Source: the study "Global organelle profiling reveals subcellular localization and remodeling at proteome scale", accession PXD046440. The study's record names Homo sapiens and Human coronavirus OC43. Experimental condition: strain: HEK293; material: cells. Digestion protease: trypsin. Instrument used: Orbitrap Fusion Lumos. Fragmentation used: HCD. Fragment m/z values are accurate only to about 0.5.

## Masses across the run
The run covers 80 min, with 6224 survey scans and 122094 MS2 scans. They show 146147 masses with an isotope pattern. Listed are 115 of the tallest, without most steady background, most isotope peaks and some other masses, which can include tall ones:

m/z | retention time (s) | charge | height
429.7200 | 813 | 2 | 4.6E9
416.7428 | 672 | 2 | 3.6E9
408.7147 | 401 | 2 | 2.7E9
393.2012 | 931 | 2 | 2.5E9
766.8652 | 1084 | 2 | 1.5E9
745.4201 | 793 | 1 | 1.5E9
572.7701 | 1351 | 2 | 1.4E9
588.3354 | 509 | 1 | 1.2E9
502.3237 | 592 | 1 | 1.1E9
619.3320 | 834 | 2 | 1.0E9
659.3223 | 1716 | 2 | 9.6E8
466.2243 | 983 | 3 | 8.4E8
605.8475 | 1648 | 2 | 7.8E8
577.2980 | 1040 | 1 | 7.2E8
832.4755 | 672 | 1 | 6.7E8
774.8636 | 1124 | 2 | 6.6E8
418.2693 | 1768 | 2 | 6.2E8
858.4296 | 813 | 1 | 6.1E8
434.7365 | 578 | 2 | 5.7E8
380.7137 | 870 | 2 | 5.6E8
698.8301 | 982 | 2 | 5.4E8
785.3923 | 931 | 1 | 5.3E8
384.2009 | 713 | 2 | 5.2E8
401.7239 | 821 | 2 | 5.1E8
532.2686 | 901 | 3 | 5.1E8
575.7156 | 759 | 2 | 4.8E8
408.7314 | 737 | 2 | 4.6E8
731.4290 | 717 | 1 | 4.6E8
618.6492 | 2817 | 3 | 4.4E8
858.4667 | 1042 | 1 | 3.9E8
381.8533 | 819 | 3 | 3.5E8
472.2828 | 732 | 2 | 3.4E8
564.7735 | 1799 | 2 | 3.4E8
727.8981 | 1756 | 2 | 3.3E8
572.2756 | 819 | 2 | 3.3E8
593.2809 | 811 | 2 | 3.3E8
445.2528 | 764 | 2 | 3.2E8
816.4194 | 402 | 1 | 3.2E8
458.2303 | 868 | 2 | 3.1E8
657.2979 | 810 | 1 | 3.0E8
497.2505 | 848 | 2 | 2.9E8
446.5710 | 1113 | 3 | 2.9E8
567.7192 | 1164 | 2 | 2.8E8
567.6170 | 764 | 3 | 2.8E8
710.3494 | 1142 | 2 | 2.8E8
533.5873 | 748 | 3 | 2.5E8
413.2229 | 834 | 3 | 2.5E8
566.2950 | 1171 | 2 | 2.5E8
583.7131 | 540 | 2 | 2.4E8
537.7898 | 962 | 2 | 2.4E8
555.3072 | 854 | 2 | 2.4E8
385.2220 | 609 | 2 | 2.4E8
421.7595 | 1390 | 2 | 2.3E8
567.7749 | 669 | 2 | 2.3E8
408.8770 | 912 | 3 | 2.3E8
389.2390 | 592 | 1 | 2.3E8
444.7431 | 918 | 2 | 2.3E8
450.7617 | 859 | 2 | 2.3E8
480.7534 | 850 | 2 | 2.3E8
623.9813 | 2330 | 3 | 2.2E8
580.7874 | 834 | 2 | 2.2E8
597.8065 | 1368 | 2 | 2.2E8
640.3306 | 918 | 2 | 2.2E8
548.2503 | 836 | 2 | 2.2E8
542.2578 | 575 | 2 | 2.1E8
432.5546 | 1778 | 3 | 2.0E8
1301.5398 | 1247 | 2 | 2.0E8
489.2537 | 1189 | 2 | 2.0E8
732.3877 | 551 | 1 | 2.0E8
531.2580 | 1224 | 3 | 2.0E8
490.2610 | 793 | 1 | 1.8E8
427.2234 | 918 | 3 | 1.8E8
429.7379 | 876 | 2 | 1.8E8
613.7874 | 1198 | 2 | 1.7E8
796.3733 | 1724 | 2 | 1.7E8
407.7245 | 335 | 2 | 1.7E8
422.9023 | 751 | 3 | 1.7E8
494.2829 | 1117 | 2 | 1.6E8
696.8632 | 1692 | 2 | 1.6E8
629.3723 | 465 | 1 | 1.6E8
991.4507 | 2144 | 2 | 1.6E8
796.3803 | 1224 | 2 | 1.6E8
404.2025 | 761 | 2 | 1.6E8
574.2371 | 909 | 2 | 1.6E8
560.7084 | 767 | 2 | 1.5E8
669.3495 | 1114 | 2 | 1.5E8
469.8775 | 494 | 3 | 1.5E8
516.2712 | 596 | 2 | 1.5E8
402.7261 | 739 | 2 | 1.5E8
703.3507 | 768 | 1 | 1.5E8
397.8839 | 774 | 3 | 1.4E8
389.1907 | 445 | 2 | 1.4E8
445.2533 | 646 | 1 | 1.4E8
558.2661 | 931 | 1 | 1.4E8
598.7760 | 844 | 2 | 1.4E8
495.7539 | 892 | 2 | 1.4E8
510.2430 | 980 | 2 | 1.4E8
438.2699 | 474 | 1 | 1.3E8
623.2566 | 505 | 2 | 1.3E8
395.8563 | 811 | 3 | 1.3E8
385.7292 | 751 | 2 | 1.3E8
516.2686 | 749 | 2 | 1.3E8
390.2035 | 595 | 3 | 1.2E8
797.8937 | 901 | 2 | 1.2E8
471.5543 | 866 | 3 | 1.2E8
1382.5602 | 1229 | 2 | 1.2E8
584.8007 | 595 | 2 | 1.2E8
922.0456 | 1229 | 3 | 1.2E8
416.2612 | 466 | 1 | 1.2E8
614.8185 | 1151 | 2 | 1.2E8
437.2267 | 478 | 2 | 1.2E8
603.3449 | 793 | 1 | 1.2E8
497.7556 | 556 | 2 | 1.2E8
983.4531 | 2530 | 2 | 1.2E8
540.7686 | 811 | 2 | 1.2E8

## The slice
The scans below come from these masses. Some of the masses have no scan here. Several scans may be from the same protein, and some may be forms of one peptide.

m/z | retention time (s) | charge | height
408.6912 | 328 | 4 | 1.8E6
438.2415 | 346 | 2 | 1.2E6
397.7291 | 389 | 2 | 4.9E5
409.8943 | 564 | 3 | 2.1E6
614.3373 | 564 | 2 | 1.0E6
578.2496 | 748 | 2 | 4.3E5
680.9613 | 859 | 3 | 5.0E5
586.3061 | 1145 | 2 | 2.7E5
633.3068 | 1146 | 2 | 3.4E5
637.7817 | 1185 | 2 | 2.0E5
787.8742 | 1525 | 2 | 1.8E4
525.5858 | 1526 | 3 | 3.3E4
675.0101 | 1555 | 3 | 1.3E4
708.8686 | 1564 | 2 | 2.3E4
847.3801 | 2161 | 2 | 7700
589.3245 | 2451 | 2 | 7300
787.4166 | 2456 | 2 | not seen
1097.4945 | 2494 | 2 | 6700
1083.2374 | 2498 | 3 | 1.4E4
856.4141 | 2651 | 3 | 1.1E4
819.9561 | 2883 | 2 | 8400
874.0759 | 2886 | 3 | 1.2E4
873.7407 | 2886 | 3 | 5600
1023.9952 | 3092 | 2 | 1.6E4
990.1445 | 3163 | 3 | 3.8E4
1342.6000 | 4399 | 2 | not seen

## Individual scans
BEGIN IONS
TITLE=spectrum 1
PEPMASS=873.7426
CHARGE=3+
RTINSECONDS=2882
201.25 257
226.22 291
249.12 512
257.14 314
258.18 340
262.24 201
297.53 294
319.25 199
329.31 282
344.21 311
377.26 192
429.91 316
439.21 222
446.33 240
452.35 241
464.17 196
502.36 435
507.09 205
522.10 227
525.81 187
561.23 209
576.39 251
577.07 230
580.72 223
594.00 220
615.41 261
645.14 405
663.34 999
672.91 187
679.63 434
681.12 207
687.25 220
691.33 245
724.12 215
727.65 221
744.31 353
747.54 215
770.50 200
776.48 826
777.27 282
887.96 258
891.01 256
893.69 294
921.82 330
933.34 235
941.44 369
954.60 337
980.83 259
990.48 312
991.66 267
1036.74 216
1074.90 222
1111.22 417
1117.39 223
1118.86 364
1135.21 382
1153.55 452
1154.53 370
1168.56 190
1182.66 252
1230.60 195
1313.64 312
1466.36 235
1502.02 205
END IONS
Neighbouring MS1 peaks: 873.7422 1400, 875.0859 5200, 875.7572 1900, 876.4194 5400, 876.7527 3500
Leading candidate: FTSQLLDQGTSQC[+57.0215]YDVLSSDVQK (prob. 90%)
Assigned peaks: 249.12: b2+; 257.14: y2-H2O+; 258.18: y2-NH3+; 464.17: b4+; 576.39: y5+; 663.34: y6+; 776.48: y7+; 933.34: b8+; 990.48: y9+ or b9+; 1153.55: y10+; 1154.53: y10+ isotope; 1313.64: y11+

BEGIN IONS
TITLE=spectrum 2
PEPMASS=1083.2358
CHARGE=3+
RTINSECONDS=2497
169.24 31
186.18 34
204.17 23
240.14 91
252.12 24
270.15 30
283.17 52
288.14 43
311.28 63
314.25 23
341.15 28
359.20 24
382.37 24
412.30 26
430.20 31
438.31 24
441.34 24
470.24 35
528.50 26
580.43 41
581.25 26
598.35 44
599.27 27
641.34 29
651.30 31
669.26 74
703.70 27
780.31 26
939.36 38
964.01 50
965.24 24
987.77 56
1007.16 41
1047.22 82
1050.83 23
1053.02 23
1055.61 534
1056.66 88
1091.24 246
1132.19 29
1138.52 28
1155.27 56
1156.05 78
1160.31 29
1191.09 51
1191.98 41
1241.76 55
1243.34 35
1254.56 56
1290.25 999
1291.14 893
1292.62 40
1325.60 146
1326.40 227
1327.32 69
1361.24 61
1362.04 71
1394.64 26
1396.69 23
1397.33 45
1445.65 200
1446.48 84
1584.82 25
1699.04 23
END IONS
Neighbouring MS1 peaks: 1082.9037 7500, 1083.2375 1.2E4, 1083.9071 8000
Leading candidate: unknown

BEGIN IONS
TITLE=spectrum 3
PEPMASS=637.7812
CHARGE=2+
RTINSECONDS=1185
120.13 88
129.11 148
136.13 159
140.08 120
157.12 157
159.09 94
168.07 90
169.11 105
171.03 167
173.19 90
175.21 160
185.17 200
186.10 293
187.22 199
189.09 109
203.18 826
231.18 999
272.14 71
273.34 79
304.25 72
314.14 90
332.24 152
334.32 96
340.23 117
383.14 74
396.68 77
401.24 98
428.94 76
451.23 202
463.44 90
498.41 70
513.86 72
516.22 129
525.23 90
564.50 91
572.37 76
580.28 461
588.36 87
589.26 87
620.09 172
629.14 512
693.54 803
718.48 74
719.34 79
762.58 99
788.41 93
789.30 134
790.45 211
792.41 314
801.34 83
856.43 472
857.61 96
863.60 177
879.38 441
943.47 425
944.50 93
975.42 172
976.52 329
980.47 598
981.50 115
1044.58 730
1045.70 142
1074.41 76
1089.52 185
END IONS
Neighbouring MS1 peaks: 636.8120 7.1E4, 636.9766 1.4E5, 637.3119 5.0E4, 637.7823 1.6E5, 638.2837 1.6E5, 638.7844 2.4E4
Leading candidate: TETSYLEM[+15.9949]ER (prob. 99%)
Assigned peaks: 136.13: imm(Y); 157.12: y1-H2O+; 175.21: y1+; 203.18: a2+; 231.18: b2+; 314.14: b3-H2O+; 332.24: b3+; 401.24: b4-H2O+; 428.94: y6++; 451.23: y3+; 513.86: y8-H2O++; 580.28: y4+; 629.14: precursor-H2O++; 693.54: y5+; 856.43: y6+; 857.61: y6+ isotope; 943.47: y7+; 944.50: y7+ isotope; 1044.58: y8+; 1045.70: y8+ isotope

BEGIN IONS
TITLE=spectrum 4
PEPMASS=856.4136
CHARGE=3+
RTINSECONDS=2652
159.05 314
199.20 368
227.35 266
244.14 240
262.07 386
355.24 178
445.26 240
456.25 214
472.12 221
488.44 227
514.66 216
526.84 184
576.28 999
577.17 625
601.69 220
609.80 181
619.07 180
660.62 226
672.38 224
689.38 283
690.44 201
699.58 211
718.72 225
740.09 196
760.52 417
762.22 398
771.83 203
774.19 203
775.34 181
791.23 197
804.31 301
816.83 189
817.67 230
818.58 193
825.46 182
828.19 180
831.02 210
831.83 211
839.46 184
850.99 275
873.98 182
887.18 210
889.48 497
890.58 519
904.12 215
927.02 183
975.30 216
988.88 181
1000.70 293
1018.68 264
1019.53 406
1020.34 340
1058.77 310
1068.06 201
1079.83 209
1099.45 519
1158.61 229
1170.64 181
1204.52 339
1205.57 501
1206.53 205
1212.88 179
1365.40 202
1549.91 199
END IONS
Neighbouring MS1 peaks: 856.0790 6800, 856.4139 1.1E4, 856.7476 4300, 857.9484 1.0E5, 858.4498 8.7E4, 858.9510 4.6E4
Leading candidate: LIQPHVQASNNC[+57.0215]WEEAISQVDK isolated at M+1 (prob. 80%)
Assigned peaks: 159.05: imm(W); 199.20: a2+; 227.35: b2+; 244.14: y2-H2O+; 262.07: y2+; 355.24: b3+; 445.26: y8++; 576.28: y5+; 601.69: b11++; 672.38: y6-NH3+; 689.38: y6+; 740.09: y12++; 760.52: y7+; 839.46: b14++; 889.48: y8+; 904.12: b15++; 1018.68: y9+; 1170.64: y20++; 1204.52: y10+

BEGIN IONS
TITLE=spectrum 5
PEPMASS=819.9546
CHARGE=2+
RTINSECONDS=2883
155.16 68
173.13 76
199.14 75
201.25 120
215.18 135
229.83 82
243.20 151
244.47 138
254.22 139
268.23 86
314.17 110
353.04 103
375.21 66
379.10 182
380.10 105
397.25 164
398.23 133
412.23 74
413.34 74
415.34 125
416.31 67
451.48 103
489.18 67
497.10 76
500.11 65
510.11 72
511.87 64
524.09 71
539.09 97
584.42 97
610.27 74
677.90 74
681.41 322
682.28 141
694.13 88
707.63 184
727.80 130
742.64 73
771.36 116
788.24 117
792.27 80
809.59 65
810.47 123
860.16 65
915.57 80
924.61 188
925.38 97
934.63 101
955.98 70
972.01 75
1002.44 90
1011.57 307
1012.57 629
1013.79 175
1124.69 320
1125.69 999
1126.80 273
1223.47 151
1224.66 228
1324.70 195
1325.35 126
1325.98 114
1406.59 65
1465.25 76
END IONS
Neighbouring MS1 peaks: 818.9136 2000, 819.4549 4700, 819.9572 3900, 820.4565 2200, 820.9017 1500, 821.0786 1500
Leading candidate: ELATVLSDQPGLLGPK isolated at M+1 (prob. 70%); alternatively ELATVLSDQ[+0.9840]PGLLGPK (prob. 15%)
A deamidated peptide is hard to tell from a heavier isotope of the unmodified one.
Assigned peaks (best match): 215.18: a2+; 243.20: b2+; 314.17: b3+; 397.25: b4-H2O+ or y4-NH3+; 415.34: b4+; 584.42: y6+; 681.41: y7+; 682.28: y7+ isotope; 809.59: y8+; 810.47: precursor-H2O++; 924.61: y9+; 1011.57: y10+; 1124.69: y11+; 1224.66: b12+; 1324.70: y13+

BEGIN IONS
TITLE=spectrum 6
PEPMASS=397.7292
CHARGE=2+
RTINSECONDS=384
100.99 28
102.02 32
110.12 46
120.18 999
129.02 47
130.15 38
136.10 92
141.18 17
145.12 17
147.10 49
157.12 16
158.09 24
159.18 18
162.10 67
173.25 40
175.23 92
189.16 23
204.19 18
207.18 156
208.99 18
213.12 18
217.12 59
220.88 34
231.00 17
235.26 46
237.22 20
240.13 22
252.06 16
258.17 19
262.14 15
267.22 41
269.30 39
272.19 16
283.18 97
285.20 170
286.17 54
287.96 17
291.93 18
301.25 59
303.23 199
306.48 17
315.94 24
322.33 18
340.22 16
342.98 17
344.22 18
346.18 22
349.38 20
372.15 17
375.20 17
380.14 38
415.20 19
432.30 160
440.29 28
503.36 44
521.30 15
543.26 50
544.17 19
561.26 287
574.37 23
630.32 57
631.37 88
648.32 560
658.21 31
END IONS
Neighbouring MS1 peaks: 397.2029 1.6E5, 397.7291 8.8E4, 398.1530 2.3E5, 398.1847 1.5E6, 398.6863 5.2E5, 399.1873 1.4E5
Leading candidate: YGASLRK (prob. 55%)
Assigned peaks: 129.02: y1-H2O+; 147.10: y1+; 285.20: y2-H2O+; 303.23: y2+; 503.36: y4+; 574.37: y5+; 630.32: b6-H2O+; 631.37: y6+; 648.32: b6+

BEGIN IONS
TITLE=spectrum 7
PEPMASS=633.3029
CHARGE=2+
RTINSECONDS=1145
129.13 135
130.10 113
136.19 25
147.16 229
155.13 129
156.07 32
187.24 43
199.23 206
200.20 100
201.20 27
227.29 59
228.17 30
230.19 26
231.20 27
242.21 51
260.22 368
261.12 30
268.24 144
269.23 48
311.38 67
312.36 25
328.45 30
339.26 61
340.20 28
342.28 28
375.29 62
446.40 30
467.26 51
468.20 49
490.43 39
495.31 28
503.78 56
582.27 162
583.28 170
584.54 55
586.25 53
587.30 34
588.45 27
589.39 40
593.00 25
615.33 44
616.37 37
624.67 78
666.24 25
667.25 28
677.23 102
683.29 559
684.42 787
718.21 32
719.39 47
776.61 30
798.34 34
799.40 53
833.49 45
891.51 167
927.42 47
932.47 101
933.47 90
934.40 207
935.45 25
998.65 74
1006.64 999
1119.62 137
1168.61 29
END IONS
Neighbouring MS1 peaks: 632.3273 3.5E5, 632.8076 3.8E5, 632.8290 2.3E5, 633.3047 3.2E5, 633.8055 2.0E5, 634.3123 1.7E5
Leading candidate: FEREDVDDIK (prob. 99%)
Assigned peaks: 129.13: y1-H2O+; 147.16: y1+; 242.21: y2-H2O+; 260.22: y2+; 375.29: y3+; 490.43: y4+; 589.39: y5+; 677.23: b5+; 776.61: b6+; 833.49: y7+; 891.51: b7+; 1006.64: b8+; 1119.62: b9+

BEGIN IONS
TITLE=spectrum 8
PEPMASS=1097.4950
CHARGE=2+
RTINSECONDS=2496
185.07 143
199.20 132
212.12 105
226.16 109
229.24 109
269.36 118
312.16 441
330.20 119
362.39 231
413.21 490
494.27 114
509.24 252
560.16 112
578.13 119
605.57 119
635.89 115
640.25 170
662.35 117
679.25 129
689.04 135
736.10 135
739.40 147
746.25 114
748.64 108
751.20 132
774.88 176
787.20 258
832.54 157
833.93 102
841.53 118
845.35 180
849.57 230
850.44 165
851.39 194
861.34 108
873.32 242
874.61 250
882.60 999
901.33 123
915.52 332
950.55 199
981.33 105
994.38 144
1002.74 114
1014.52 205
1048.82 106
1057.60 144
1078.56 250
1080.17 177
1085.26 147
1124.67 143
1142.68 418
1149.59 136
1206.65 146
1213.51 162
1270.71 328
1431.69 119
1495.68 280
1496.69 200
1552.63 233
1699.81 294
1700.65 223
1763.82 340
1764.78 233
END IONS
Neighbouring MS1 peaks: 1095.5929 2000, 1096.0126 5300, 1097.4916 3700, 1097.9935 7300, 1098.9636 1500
Leading candidate: [+42.0106]-ADTTPNGPQGAGAVQFMM[+15.9949]TNK (prob. 95%)
Assigned peaks: 229.24: b2+; 312.16: b3-H2O+; 330.20: b3+; 362.39: y3+; 413.21: b4-H2O+; 509.24: y4+; 635.89: y12++; 640.25: y5+; 748.64: y14++; 787.20: y6+; 833.93: y16++; 882.60: y17++; 915.52: y7+; 981.33: b10+; 1014.52: y8+; 1142.68: y10+; 1213.51: y11+; 1270.71: y12+; 1495.68: y14+; 1496.69: y14+ isotope; 1552.63: y15+; 1763.82: y17+; 1764.78: y17+ isotope

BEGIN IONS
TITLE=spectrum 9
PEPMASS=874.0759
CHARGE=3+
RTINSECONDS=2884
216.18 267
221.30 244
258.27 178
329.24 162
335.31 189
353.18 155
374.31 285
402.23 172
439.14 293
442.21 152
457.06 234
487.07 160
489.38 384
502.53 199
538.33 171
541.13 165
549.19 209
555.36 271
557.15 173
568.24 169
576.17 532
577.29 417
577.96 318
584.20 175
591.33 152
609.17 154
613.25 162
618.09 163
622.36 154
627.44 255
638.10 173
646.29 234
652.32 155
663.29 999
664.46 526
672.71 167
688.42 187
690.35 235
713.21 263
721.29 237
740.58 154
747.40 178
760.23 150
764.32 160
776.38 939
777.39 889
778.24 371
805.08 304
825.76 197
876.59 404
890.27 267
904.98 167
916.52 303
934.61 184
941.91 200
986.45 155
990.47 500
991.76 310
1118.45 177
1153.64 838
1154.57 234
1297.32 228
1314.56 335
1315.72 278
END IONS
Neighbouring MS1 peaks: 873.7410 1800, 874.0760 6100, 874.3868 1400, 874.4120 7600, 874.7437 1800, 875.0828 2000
Leading candidate: FTSQLLDQGTSQC[+57.0215]YDVLSSDVQK isolated at M+1 (prob. 60%); alternatively FTSQLLDQ[+0.9840]GTSQC[+57.0215]YDVLSSDVQK (prob. 15%)
A deamidated peptide is hard to tell from a heavier isotope of the unmodified one.
Assigned peaks (best match): 374.31: y3+; 489.38: y4+; 576.17: y5+; 646.29: y6-NH3+; 663.29: y6+; 664.46: y6+ isotope; 690.35: b6+; 721.29: y12++; 776.38: y7+; 990.47: y9+ or b9+; 1153.64: y10+; 1154.57: y10+ isotope

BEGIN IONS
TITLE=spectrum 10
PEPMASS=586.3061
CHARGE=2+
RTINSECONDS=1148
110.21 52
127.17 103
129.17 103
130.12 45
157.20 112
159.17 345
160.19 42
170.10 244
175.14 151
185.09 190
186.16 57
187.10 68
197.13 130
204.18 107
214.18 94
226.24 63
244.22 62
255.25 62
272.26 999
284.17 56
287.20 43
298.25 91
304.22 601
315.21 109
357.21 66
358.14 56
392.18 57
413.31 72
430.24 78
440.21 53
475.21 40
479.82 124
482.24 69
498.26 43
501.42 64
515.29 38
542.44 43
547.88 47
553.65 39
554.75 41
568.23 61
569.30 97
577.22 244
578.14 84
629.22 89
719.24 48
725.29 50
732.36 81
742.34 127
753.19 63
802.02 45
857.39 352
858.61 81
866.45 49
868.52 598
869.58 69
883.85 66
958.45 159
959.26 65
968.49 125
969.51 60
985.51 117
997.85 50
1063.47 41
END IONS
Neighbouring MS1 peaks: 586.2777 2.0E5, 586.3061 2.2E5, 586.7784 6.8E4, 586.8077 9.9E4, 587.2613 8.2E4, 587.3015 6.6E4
Leading candidate: GRPEISLDER (prob. 99%)
Assigned peaks: 157.20: y1-H2O+; 175.14: y1+; 197.13: b2-NH3+; 214.18: b2+; 287.20: y2-NH3+; 304.22: y2+; 440.21: b4+; 479.82: y8++; 515.29: y4-NH3+; 577.22: precursor-H2O++; 732.36: y6+; 868.52: b8+; 869.58: b8+ isotope; 958.45: y8+; 959.26: y8+ isotope

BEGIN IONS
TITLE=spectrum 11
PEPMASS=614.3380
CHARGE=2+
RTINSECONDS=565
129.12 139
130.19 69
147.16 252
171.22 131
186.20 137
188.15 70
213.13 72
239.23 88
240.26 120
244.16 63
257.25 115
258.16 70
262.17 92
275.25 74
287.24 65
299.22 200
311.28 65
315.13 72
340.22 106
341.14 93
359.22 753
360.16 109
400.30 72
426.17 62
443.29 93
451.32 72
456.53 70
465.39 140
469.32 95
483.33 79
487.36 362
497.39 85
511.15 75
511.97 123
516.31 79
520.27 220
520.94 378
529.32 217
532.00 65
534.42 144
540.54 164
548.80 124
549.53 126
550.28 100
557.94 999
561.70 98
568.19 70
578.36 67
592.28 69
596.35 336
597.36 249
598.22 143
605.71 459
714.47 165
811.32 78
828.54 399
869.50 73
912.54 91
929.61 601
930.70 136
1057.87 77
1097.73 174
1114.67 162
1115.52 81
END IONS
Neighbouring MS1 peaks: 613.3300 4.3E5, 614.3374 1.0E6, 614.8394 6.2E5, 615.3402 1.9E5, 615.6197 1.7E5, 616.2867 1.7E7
Leading candidate: IGQTNVQKPDK (prob. 99%)
Assigned peaks: 129.12: y1-H2O+; 147.16: y1+; 171.22: b2+; 244.16: y2-H2O+; 262.17: y2+; 299.22: b3+; 359.22: y3+; 360.16: y3+ isotope; 400.30: b4+; 465.39: y8++; 469.32: y4-H2O+; 487.36: y4+; 497.39: b5-NH3+; 529.32: y9++; 557.94: y10++; 596.35: b6-NH3+; 605.71: precursor-H2O++; 714.47: y6+; 828.54: y7+; 869.50: b8+; 912.54: y8-NH3+; 929.61: y8+; 930.70: y8+ isotope; 1114.67: y10+; 1115.52: y10+ isotope

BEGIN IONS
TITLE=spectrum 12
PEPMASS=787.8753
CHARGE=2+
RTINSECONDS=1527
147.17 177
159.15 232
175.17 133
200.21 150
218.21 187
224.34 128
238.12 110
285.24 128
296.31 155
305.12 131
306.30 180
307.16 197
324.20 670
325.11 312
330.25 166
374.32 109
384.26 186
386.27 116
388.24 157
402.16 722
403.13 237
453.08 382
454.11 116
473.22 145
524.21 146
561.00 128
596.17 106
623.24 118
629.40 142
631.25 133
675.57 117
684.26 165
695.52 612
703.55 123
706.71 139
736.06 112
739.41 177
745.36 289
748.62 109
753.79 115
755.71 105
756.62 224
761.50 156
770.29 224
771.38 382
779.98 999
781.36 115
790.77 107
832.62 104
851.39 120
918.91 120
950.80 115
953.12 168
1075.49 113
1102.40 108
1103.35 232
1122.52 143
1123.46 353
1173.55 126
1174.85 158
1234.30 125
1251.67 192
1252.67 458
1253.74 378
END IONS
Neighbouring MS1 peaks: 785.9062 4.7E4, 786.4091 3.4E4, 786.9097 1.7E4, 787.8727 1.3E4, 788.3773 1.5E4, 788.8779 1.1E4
Leading candidate: WHEGLYC[+57.0215]GVAPSAK (prob. 99%)
Assigned peaks: 147.17: y1+; 200.21: y2-H2O+; 218.21: y2+; 305.12: y3+; 306.30: b2-H2O+ or y7-H2O++; 324.20: b2+; 384.26: y4-H2O+; 402.16: y4+; 403.13: y4+ isotope; 453.08: b3+; 454.11: b3+ isotope; 473.22: y5+; 623.24: b5+; 629.40: y7+; 1102.40: b9+; 1122.52: y11+; 1173.55: b10+; 1251.67: y12+; 1252.67: b11-H2O+; 1253.74: b11-H2O+ isotope

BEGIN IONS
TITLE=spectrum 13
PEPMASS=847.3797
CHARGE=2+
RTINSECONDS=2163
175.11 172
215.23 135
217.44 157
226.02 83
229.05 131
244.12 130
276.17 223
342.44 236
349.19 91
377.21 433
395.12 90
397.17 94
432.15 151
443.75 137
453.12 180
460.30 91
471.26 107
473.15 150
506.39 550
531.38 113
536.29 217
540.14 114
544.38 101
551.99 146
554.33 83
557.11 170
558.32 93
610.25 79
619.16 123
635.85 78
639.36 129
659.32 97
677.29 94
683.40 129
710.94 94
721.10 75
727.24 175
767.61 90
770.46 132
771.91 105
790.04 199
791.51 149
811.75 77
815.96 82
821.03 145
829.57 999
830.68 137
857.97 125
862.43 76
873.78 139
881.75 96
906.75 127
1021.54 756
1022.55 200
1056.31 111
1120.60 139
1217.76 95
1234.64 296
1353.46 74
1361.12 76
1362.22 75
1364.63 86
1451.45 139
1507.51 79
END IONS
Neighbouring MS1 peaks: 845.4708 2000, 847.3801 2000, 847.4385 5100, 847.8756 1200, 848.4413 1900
Leading candidate: WGSENVDDNNQLFR (prob. 99%)
Assigned peaks: 175.11: y1+; 244.12: b2+; 432.15: a4+; 460.30: b4+; 551.99: y9-H2O++; 659.32: y5-H2O+; 677.29: y5+; 791.51: y6+; 1021.54: y8+; 1022.55: y8+ isotope; 1120.60: y9+; 1234.64: y10+

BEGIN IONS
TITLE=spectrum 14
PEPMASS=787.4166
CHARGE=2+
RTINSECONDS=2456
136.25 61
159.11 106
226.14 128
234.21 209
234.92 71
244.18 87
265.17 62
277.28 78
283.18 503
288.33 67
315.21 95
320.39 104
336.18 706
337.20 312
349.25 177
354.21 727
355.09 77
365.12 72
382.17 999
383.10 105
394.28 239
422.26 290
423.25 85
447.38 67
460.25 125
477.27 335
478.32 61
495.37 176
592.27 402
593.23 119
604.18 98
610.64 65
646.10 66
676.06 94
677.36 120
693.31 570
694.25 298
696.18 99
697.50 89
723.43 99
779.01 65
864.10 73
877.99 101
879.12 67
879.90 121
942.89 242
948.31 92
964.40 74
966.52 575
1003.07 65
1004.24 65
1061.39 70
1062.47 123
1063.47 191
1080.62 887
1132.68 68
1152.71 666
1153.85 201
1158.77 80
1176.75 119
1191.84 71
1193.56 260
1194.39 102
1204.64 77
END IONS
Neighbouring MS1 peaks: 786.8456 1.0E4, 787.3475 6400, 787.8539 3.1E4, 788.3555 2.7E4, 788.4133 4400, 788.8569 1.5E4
Leading candidate: GGLGHPLPELADELR (prob. 85%)
Assigned peaks: 288.33: y2+; 394.28: a5+; 422.26: b5+; 423.25: b5+ isotope; 1152.71: y10+; 1153.85: y10+ isotope

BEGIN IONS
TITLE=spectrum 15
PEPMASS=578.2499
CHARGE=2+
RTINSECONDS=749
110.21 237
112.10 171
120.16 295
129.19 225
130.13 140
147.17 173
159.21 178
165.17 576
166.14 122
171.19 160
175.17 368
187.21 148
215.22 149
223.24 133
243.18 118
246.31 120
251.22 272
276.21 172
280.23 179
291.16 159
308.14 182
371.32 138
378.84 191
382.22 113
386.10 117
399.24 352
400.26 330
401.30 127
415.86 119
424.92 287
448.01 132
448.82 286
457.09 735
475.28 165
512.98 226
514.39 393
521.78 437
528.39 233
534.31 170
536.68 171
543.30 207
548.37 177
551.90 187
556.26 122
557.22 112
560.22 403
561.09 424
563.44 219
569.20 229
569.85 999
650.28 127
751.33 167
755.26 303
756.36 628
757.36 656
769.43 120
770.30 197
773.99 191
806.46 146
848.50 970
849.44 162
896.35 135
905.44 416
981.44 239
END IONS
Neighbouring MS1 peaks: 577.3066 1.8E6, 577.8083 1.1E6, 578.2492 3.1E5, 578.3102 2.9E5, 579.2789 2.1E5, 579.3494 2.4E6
Leading candidate: none found

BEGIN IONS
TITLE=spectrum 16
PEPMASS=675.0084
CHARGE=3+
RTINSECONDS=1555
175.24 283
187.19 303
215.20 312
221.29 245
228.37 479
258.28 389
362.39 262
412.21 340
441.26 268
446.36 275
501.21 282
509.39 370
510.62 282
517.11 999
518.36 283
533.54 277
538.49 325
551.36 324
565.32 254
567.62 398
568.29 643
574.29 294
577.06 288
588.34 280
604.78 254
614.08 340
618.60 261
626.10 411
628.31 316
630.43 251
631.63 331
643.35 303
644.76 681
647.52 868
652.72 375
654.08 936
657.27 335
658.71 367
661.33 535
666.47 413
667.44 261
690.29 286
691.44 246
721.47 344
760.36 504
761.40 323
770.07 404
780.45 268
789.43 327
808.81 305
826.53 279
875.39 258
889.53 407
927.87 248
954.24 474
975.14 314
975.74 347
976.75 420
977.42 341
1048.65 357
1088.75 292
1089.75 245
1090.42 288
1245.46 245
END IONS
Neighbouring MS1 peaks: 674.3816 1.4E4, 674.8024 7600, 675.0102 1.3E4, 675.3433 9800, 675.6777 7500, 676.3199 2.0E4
Leading candidate: VQEQVHTLLSQDQAQ[+0.9840]AAR (prob. 90%)
Assigned peaks: 175.24: y1+; 228.37: b2+ or y2-H2O+; 446.36: y4+; 517.11: y5+; 568.29: b10++; 690.29: b12++; 721.47: b6+; 760.36: y7+; 761.40: y7+ isotope; 770.07: y14++; 780.45: b14-H2O++; 789.43: b14++; 889.53: b16++; 1048.65: b9+; 1088.75: y10+; 1089.75: y10+ isotope

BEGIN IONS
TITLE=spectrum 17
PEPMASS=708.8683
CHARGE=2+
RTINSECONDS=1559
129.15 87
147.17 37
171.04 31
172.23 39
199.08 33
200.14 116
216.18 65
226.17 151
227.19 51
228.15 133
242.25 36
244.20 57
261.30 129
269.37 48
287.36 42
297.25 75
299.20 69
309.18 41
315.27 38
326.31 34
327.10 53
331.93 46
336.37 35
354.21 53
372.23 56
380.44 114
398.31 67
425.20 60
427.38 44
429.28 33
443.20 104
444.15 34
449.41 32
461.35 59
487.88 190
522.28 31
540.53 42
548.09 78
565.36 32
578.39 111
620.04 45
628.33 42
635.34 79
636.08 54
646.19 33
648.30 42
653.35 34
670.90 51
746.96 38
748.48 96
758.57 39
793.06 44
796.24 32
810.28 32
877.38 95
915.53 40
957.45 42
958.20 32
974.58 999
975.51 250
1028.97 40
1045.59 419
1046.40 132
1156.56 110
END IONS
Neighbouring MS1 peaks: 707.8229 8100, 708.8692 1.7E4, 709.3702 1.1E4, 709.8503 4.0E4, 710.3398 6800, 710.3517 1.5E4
Leading candidate: GSVQAPEISSNSIK (prob. 99%)
Assigned peaks: 129.15: y1-H2O+; 147.17: y1+; 216.18: a3+; 226.17: b3-H2O+; 242.25: y2-H2O+; 244.20: b3+; 354.21: b4-H2O+; 372.23: b4+; 425.20: b5-H2O+; 443.20: b5+; 444.15: b5+ isotope; 461.35: y4+; 487.88: y9++; 522.28: b6-H2O+; 578.39: y11-H2O++; 635.34: y6+; 748.48: y7+; 877.38: y8+; 957.45: y9-NH3+; 974.58: y9+; 975.51: y9+ isotope; 1045.59: y10+; 1046.40: y10+ isotope; 1156.56: y11-NH3+

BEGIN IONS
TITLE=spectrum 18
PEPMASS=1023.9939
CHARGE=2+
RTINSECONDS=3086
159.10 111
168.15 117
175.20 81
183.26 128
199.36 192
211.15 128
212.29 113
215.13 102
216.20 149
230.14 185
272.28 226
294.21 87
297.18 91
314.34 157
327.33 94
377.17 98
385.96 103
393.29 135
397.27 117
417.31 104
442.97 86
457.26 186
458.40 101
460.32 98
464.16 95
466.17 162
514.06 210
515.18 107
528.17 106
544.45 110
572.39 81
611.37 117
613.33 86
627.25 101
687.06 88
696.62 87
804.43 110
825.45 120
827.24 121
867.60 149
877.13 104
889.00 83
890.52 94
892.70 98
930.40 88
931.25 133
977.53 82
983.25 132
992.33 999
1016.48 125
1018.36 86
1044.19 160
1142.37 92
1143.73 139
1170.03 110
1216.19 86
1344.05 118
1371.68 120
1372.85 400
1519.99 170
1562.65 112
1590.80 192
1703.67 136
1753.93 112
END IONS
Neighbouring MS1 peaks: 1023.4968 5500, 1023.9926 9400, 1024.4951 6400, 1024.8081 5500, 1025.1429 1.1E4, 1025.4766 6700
Leading candidate: no reliable match

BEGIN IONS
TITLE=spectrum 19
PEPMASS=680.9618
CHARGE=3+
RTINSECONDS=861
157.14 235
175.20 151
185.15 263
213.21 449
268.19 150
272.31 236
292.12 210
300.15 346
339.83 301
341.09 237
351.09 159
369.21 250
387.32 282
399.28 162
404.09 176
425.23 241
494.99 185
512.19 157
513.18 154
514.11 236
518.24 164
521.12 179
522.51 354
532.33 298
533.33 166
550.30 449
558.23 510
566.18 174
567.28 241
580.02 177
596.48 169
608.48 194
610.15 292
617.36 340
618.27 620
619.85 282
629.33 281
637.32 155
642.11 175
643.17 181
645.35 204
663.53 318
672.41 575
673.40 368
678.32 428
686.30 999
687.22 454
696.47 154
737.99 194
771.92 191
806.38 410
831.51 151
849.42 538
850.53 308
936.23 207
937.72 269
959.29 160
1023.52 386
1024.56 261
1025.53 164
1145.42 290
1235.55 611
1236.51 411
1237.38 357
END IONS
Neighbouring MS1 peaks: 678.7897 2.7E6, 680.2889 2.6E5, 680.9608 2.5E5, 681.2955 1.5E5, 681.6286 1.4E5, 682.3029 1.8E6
Leading candidate: PSTTYQQPDSSYGAC[+57.0215]GGHK (prob. 99%)
Assigned peaks: 157.14: a2+; 185.15: b2+; 268.19: b3-H2O+; 341.09: y3+; 369.21: b4-H2O+; 387.32: b4+; 425.23: y8++; 512.19: y10++; 532.33: b5-H2O+; 550.30: b5+; 558.23: y5+; 618.27: y12++; 619.85: y17+++; 629.33: y6+; 678.32: b6+ or b12++; 686.30: y7+; 687.22: y7+ isotope; 806.38: b7+; 849.42: y8+; 850.53: y8+ isotope; 1023.52: y10+; 1024.56: y10+ isotope; 1235.55: y12+; 1236.51: y12+ isotope

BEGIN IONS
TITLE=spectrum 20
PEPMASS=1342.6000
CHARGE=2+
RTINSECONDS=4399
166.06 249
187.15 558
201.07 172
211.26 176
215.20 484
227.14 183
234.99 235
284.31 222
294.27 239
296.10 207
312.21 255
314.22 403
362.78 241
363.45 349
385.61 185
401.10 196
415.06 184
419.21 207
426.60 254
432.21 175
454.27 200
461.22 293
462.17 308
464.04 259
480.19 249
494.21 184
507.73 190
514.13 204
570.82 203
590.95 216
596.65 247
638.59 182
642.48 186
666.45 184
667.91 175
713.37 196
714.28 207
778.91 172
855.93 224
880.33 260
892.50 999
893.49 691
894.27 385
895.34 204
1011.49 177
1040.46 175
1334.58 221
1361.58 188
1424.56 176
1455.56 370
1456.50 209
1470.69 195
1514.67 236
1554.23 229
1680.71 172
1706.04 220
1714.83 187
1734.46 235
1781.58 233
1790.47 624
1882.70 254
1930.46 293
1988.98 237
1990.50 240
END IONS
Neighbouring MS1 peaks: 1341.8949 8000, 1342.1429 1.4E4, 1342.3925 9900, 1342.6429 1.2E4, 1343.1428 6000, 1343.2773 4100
Leading candidate: unidentified

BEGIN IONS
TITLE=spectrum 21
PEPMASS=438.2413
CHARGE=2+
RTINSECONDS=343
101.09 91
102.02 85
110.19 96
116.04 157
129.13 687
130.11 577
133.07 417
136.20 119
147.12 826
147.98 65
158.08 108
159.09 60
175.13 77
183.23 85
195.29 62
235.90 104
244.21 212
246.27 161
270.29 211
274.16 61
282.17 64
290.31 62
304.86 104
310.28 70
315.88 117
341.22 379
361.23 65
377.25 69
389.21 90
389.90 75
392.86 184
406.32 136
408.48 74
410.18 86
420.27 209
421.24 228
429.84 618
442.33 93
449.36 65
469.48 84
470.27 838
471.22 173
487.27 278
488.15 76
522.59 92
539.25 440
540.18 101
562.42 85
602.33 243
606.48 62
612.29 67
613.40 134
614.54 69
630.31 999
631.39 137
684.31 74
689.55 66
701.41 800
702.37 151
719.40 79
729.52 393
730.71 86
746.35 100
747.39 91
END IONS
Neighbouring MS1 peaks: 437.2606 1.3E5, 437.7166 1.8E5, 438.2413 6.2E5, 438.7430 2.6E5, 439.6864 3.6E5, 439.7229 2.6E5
Leading candidate: RLAEC[+57.0215]VK (prob. 98%)
Assigned peaks: 129.13: a1+; 147.12: y1+; 246.27: y2+; 270.29: b2+; 341.22: b3+; 389.21: y3-NH3+; 406.32: y3+; 470.27: b4+; 471.22: b4+ isotope; 606.48: y5+; 612.29: b5-H2O+; 613.40: b5-NH3+; 614.54: b5-NH3+ isotope; 630.31: b5+; 631.39: b5+ isotope; 719.40: y6+; 729.52: b6+; 730.71: b6+ isotope

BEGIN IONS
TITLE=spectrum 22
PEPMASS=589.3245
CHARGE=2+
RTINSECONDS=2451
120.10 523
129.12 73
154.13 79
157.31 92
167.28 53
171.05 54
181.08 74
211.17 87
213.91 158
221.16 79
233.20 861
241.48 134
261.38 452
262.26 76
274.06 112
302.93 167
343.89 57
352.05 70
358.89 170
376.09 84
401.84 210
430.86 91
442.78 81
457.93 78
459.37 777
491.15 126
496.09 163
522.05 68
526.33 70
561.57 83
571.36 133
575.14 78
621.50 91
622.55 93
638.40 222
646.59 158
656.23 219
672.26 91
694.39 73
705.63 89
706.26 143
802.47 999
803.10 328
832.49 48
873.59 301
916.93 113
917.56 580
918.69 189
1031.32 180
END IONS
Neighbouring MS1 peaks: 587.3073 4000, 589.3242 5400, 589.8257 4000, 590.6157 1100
Leading candidate: FLDDLKALDK (prob. 98%)
Assigned peaks: 129.12: y1-H2O+; 233.20: a2+; 261.38: b2+; 376.09: b3+; 401.84: y7++; 459.37: y8++; 491.15: b4+; 802.47: y7+; 917.56: y8+; 918.69: y8+ isotope; 1031.32: b9+

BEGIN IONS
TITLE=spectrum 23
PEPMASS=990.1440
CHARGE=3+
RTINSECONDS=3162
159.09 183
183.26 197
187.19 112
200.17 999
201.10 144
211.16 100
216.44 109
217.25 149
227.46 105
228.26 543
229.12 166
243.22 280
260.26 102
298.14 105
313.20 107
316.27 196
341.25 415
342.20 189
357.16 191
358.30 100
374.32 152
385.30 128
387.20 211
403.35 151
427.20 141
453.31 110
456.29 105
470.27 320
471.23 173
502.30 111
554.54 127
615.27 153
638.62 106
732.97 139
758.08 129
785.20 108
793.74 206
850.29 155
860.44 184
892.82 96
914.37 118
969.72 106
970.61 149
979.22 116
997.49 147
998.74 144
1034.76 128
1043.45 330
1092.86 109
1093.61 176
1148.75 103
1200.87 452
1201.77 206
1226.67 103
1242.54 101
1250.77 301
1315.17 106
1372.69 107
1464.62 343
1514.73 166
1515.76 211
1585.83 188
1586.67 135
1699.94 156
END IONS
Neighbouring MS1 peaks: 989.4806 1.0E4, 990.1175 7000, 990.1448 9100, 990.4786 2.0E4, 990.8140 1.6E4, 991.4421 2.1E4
Leading candidate: NLLEVSEVEQELAC[+57.0215]QNDHSSALQNIK (prob. 99%)
Assigned peaks: 200.17: a2+; 211.16: b2-NH3+; 228.26: b2+; 243.22: y2-NH3+; 260.26: y2+; 313.20: a3+; 341.25: b3+; 357.16: y3-NH3+; 374.32: y3+; 387.20: y7++; 453.31: b4-NH3+; 470.27: b4+; 502.30: y4+; 615.27: y5+; 758.08: y13++; 793.74: y14++; 850.29: y15++; 860.44: y8+; 914.37: y16++; 969.72: y17-H2O++; 997.49: y9+; 1043.45: y18++; 1092.86: y19++; 1200.87: y21++; 1226.67: y11+; 1514.73: y13+; 1585.83: y14+; 1586.67: y14+ isotope

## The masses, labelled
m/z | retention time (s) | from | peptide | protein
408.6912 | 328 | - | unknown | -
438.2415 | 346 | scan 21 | RLAEC[+57.0215]VK | VPS45
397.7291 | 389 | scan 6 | YGASLRK (uncertain) | RPL37A, if the peptide is right
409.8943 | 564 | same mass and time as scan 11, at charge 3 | IGQTNVQKPDK | OSBPL6
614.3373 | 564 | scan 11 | IGQTNVQKPDK | OSBPL6
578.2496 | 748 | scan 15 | unknown | -
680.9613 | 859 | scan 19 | PSTTYQQPDSSYGAC[+57.0215]GGHK | SETD2
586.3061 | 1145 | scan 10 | GRPEISLDER | SETD2
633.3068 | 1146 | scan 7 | FEREDVDDIK | SNAP47
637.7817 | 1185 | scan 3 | TETSYLEM[+15.9949]ER | SETD2
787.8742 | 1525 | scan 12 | WHEGLYC[+57.0215]GVAPSAK | OSBPL6
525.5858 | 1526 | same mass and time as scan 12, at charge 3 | WHEGLYC[+57.0215]GVAPSAK | OSBPL6
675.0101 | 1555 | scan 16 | VQEQVHTLLSQDQAQ[+0.9840]AAR | CKAP4
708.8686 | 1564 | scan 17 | GSVQAPEISSNSIK | SETD2
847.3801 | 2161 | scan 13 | WGSENVDDNNQLFR | DEPDC1
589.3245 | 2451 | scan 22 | FLDDLKALDK | STXBP2
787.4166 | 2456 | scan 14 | GGLGHPLPELADELR | SEMA4C
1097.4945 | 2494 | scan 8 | [+42.0106]-ADTTPNGPQGAGAVQFMM[+15.9949]TNK | TMEM33
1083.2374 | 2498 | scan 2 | unknown | -
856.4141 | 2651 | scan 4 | LIQPHVQASNNC[+57.0215]WEEAISQVDK isolated at M+1 (uncertain) | VEZT, if the peptide is right
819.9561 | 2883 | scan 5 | ELATVLSDQPGLLGPK isolated at M+1 (uncertain) | NCKAP1
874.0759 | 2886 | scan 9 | FTSQLLDQGTSQC[+57.0215]YDVLSSDVQK isolated at M+1 (uncertain) | GNPAT, if the peptide is right
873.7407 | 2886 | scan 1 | FTSQLLDQGTSQC[+57.0215]YDVLSSDVQK | GNPAT
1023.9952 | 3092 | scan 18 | unknown | -
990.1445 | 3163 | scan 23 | NLLEVSEVEQELAC[+57.0215]QNDHSSALQNIK | VPS45
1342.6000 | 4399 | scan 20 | unknown | -

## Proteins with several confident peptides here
- Scans 3, 10, 17 and 19: 4 peptides of Histone-lysine N-methyltransferase SETD2 (SETD2, Q9BYW2). These scans cover residues 497-506, 975-984, 1267-1285 and 1365-1378 of its 2564 residues.
- Scans 11 and 12: 2 peptides of Oxysterol-binding protein-related protein 6 (OSBPL6, Q9BZF3). These scans cover residues 78-88 and 797-810 of its 934 residues.
- Scans 21 and 23: 2 peptides of Vacuolar protein sorting-associated protein 45 (VPS45, Q9NRW7). These scans cover residues 186-192 and 346-371 of its 570 residues.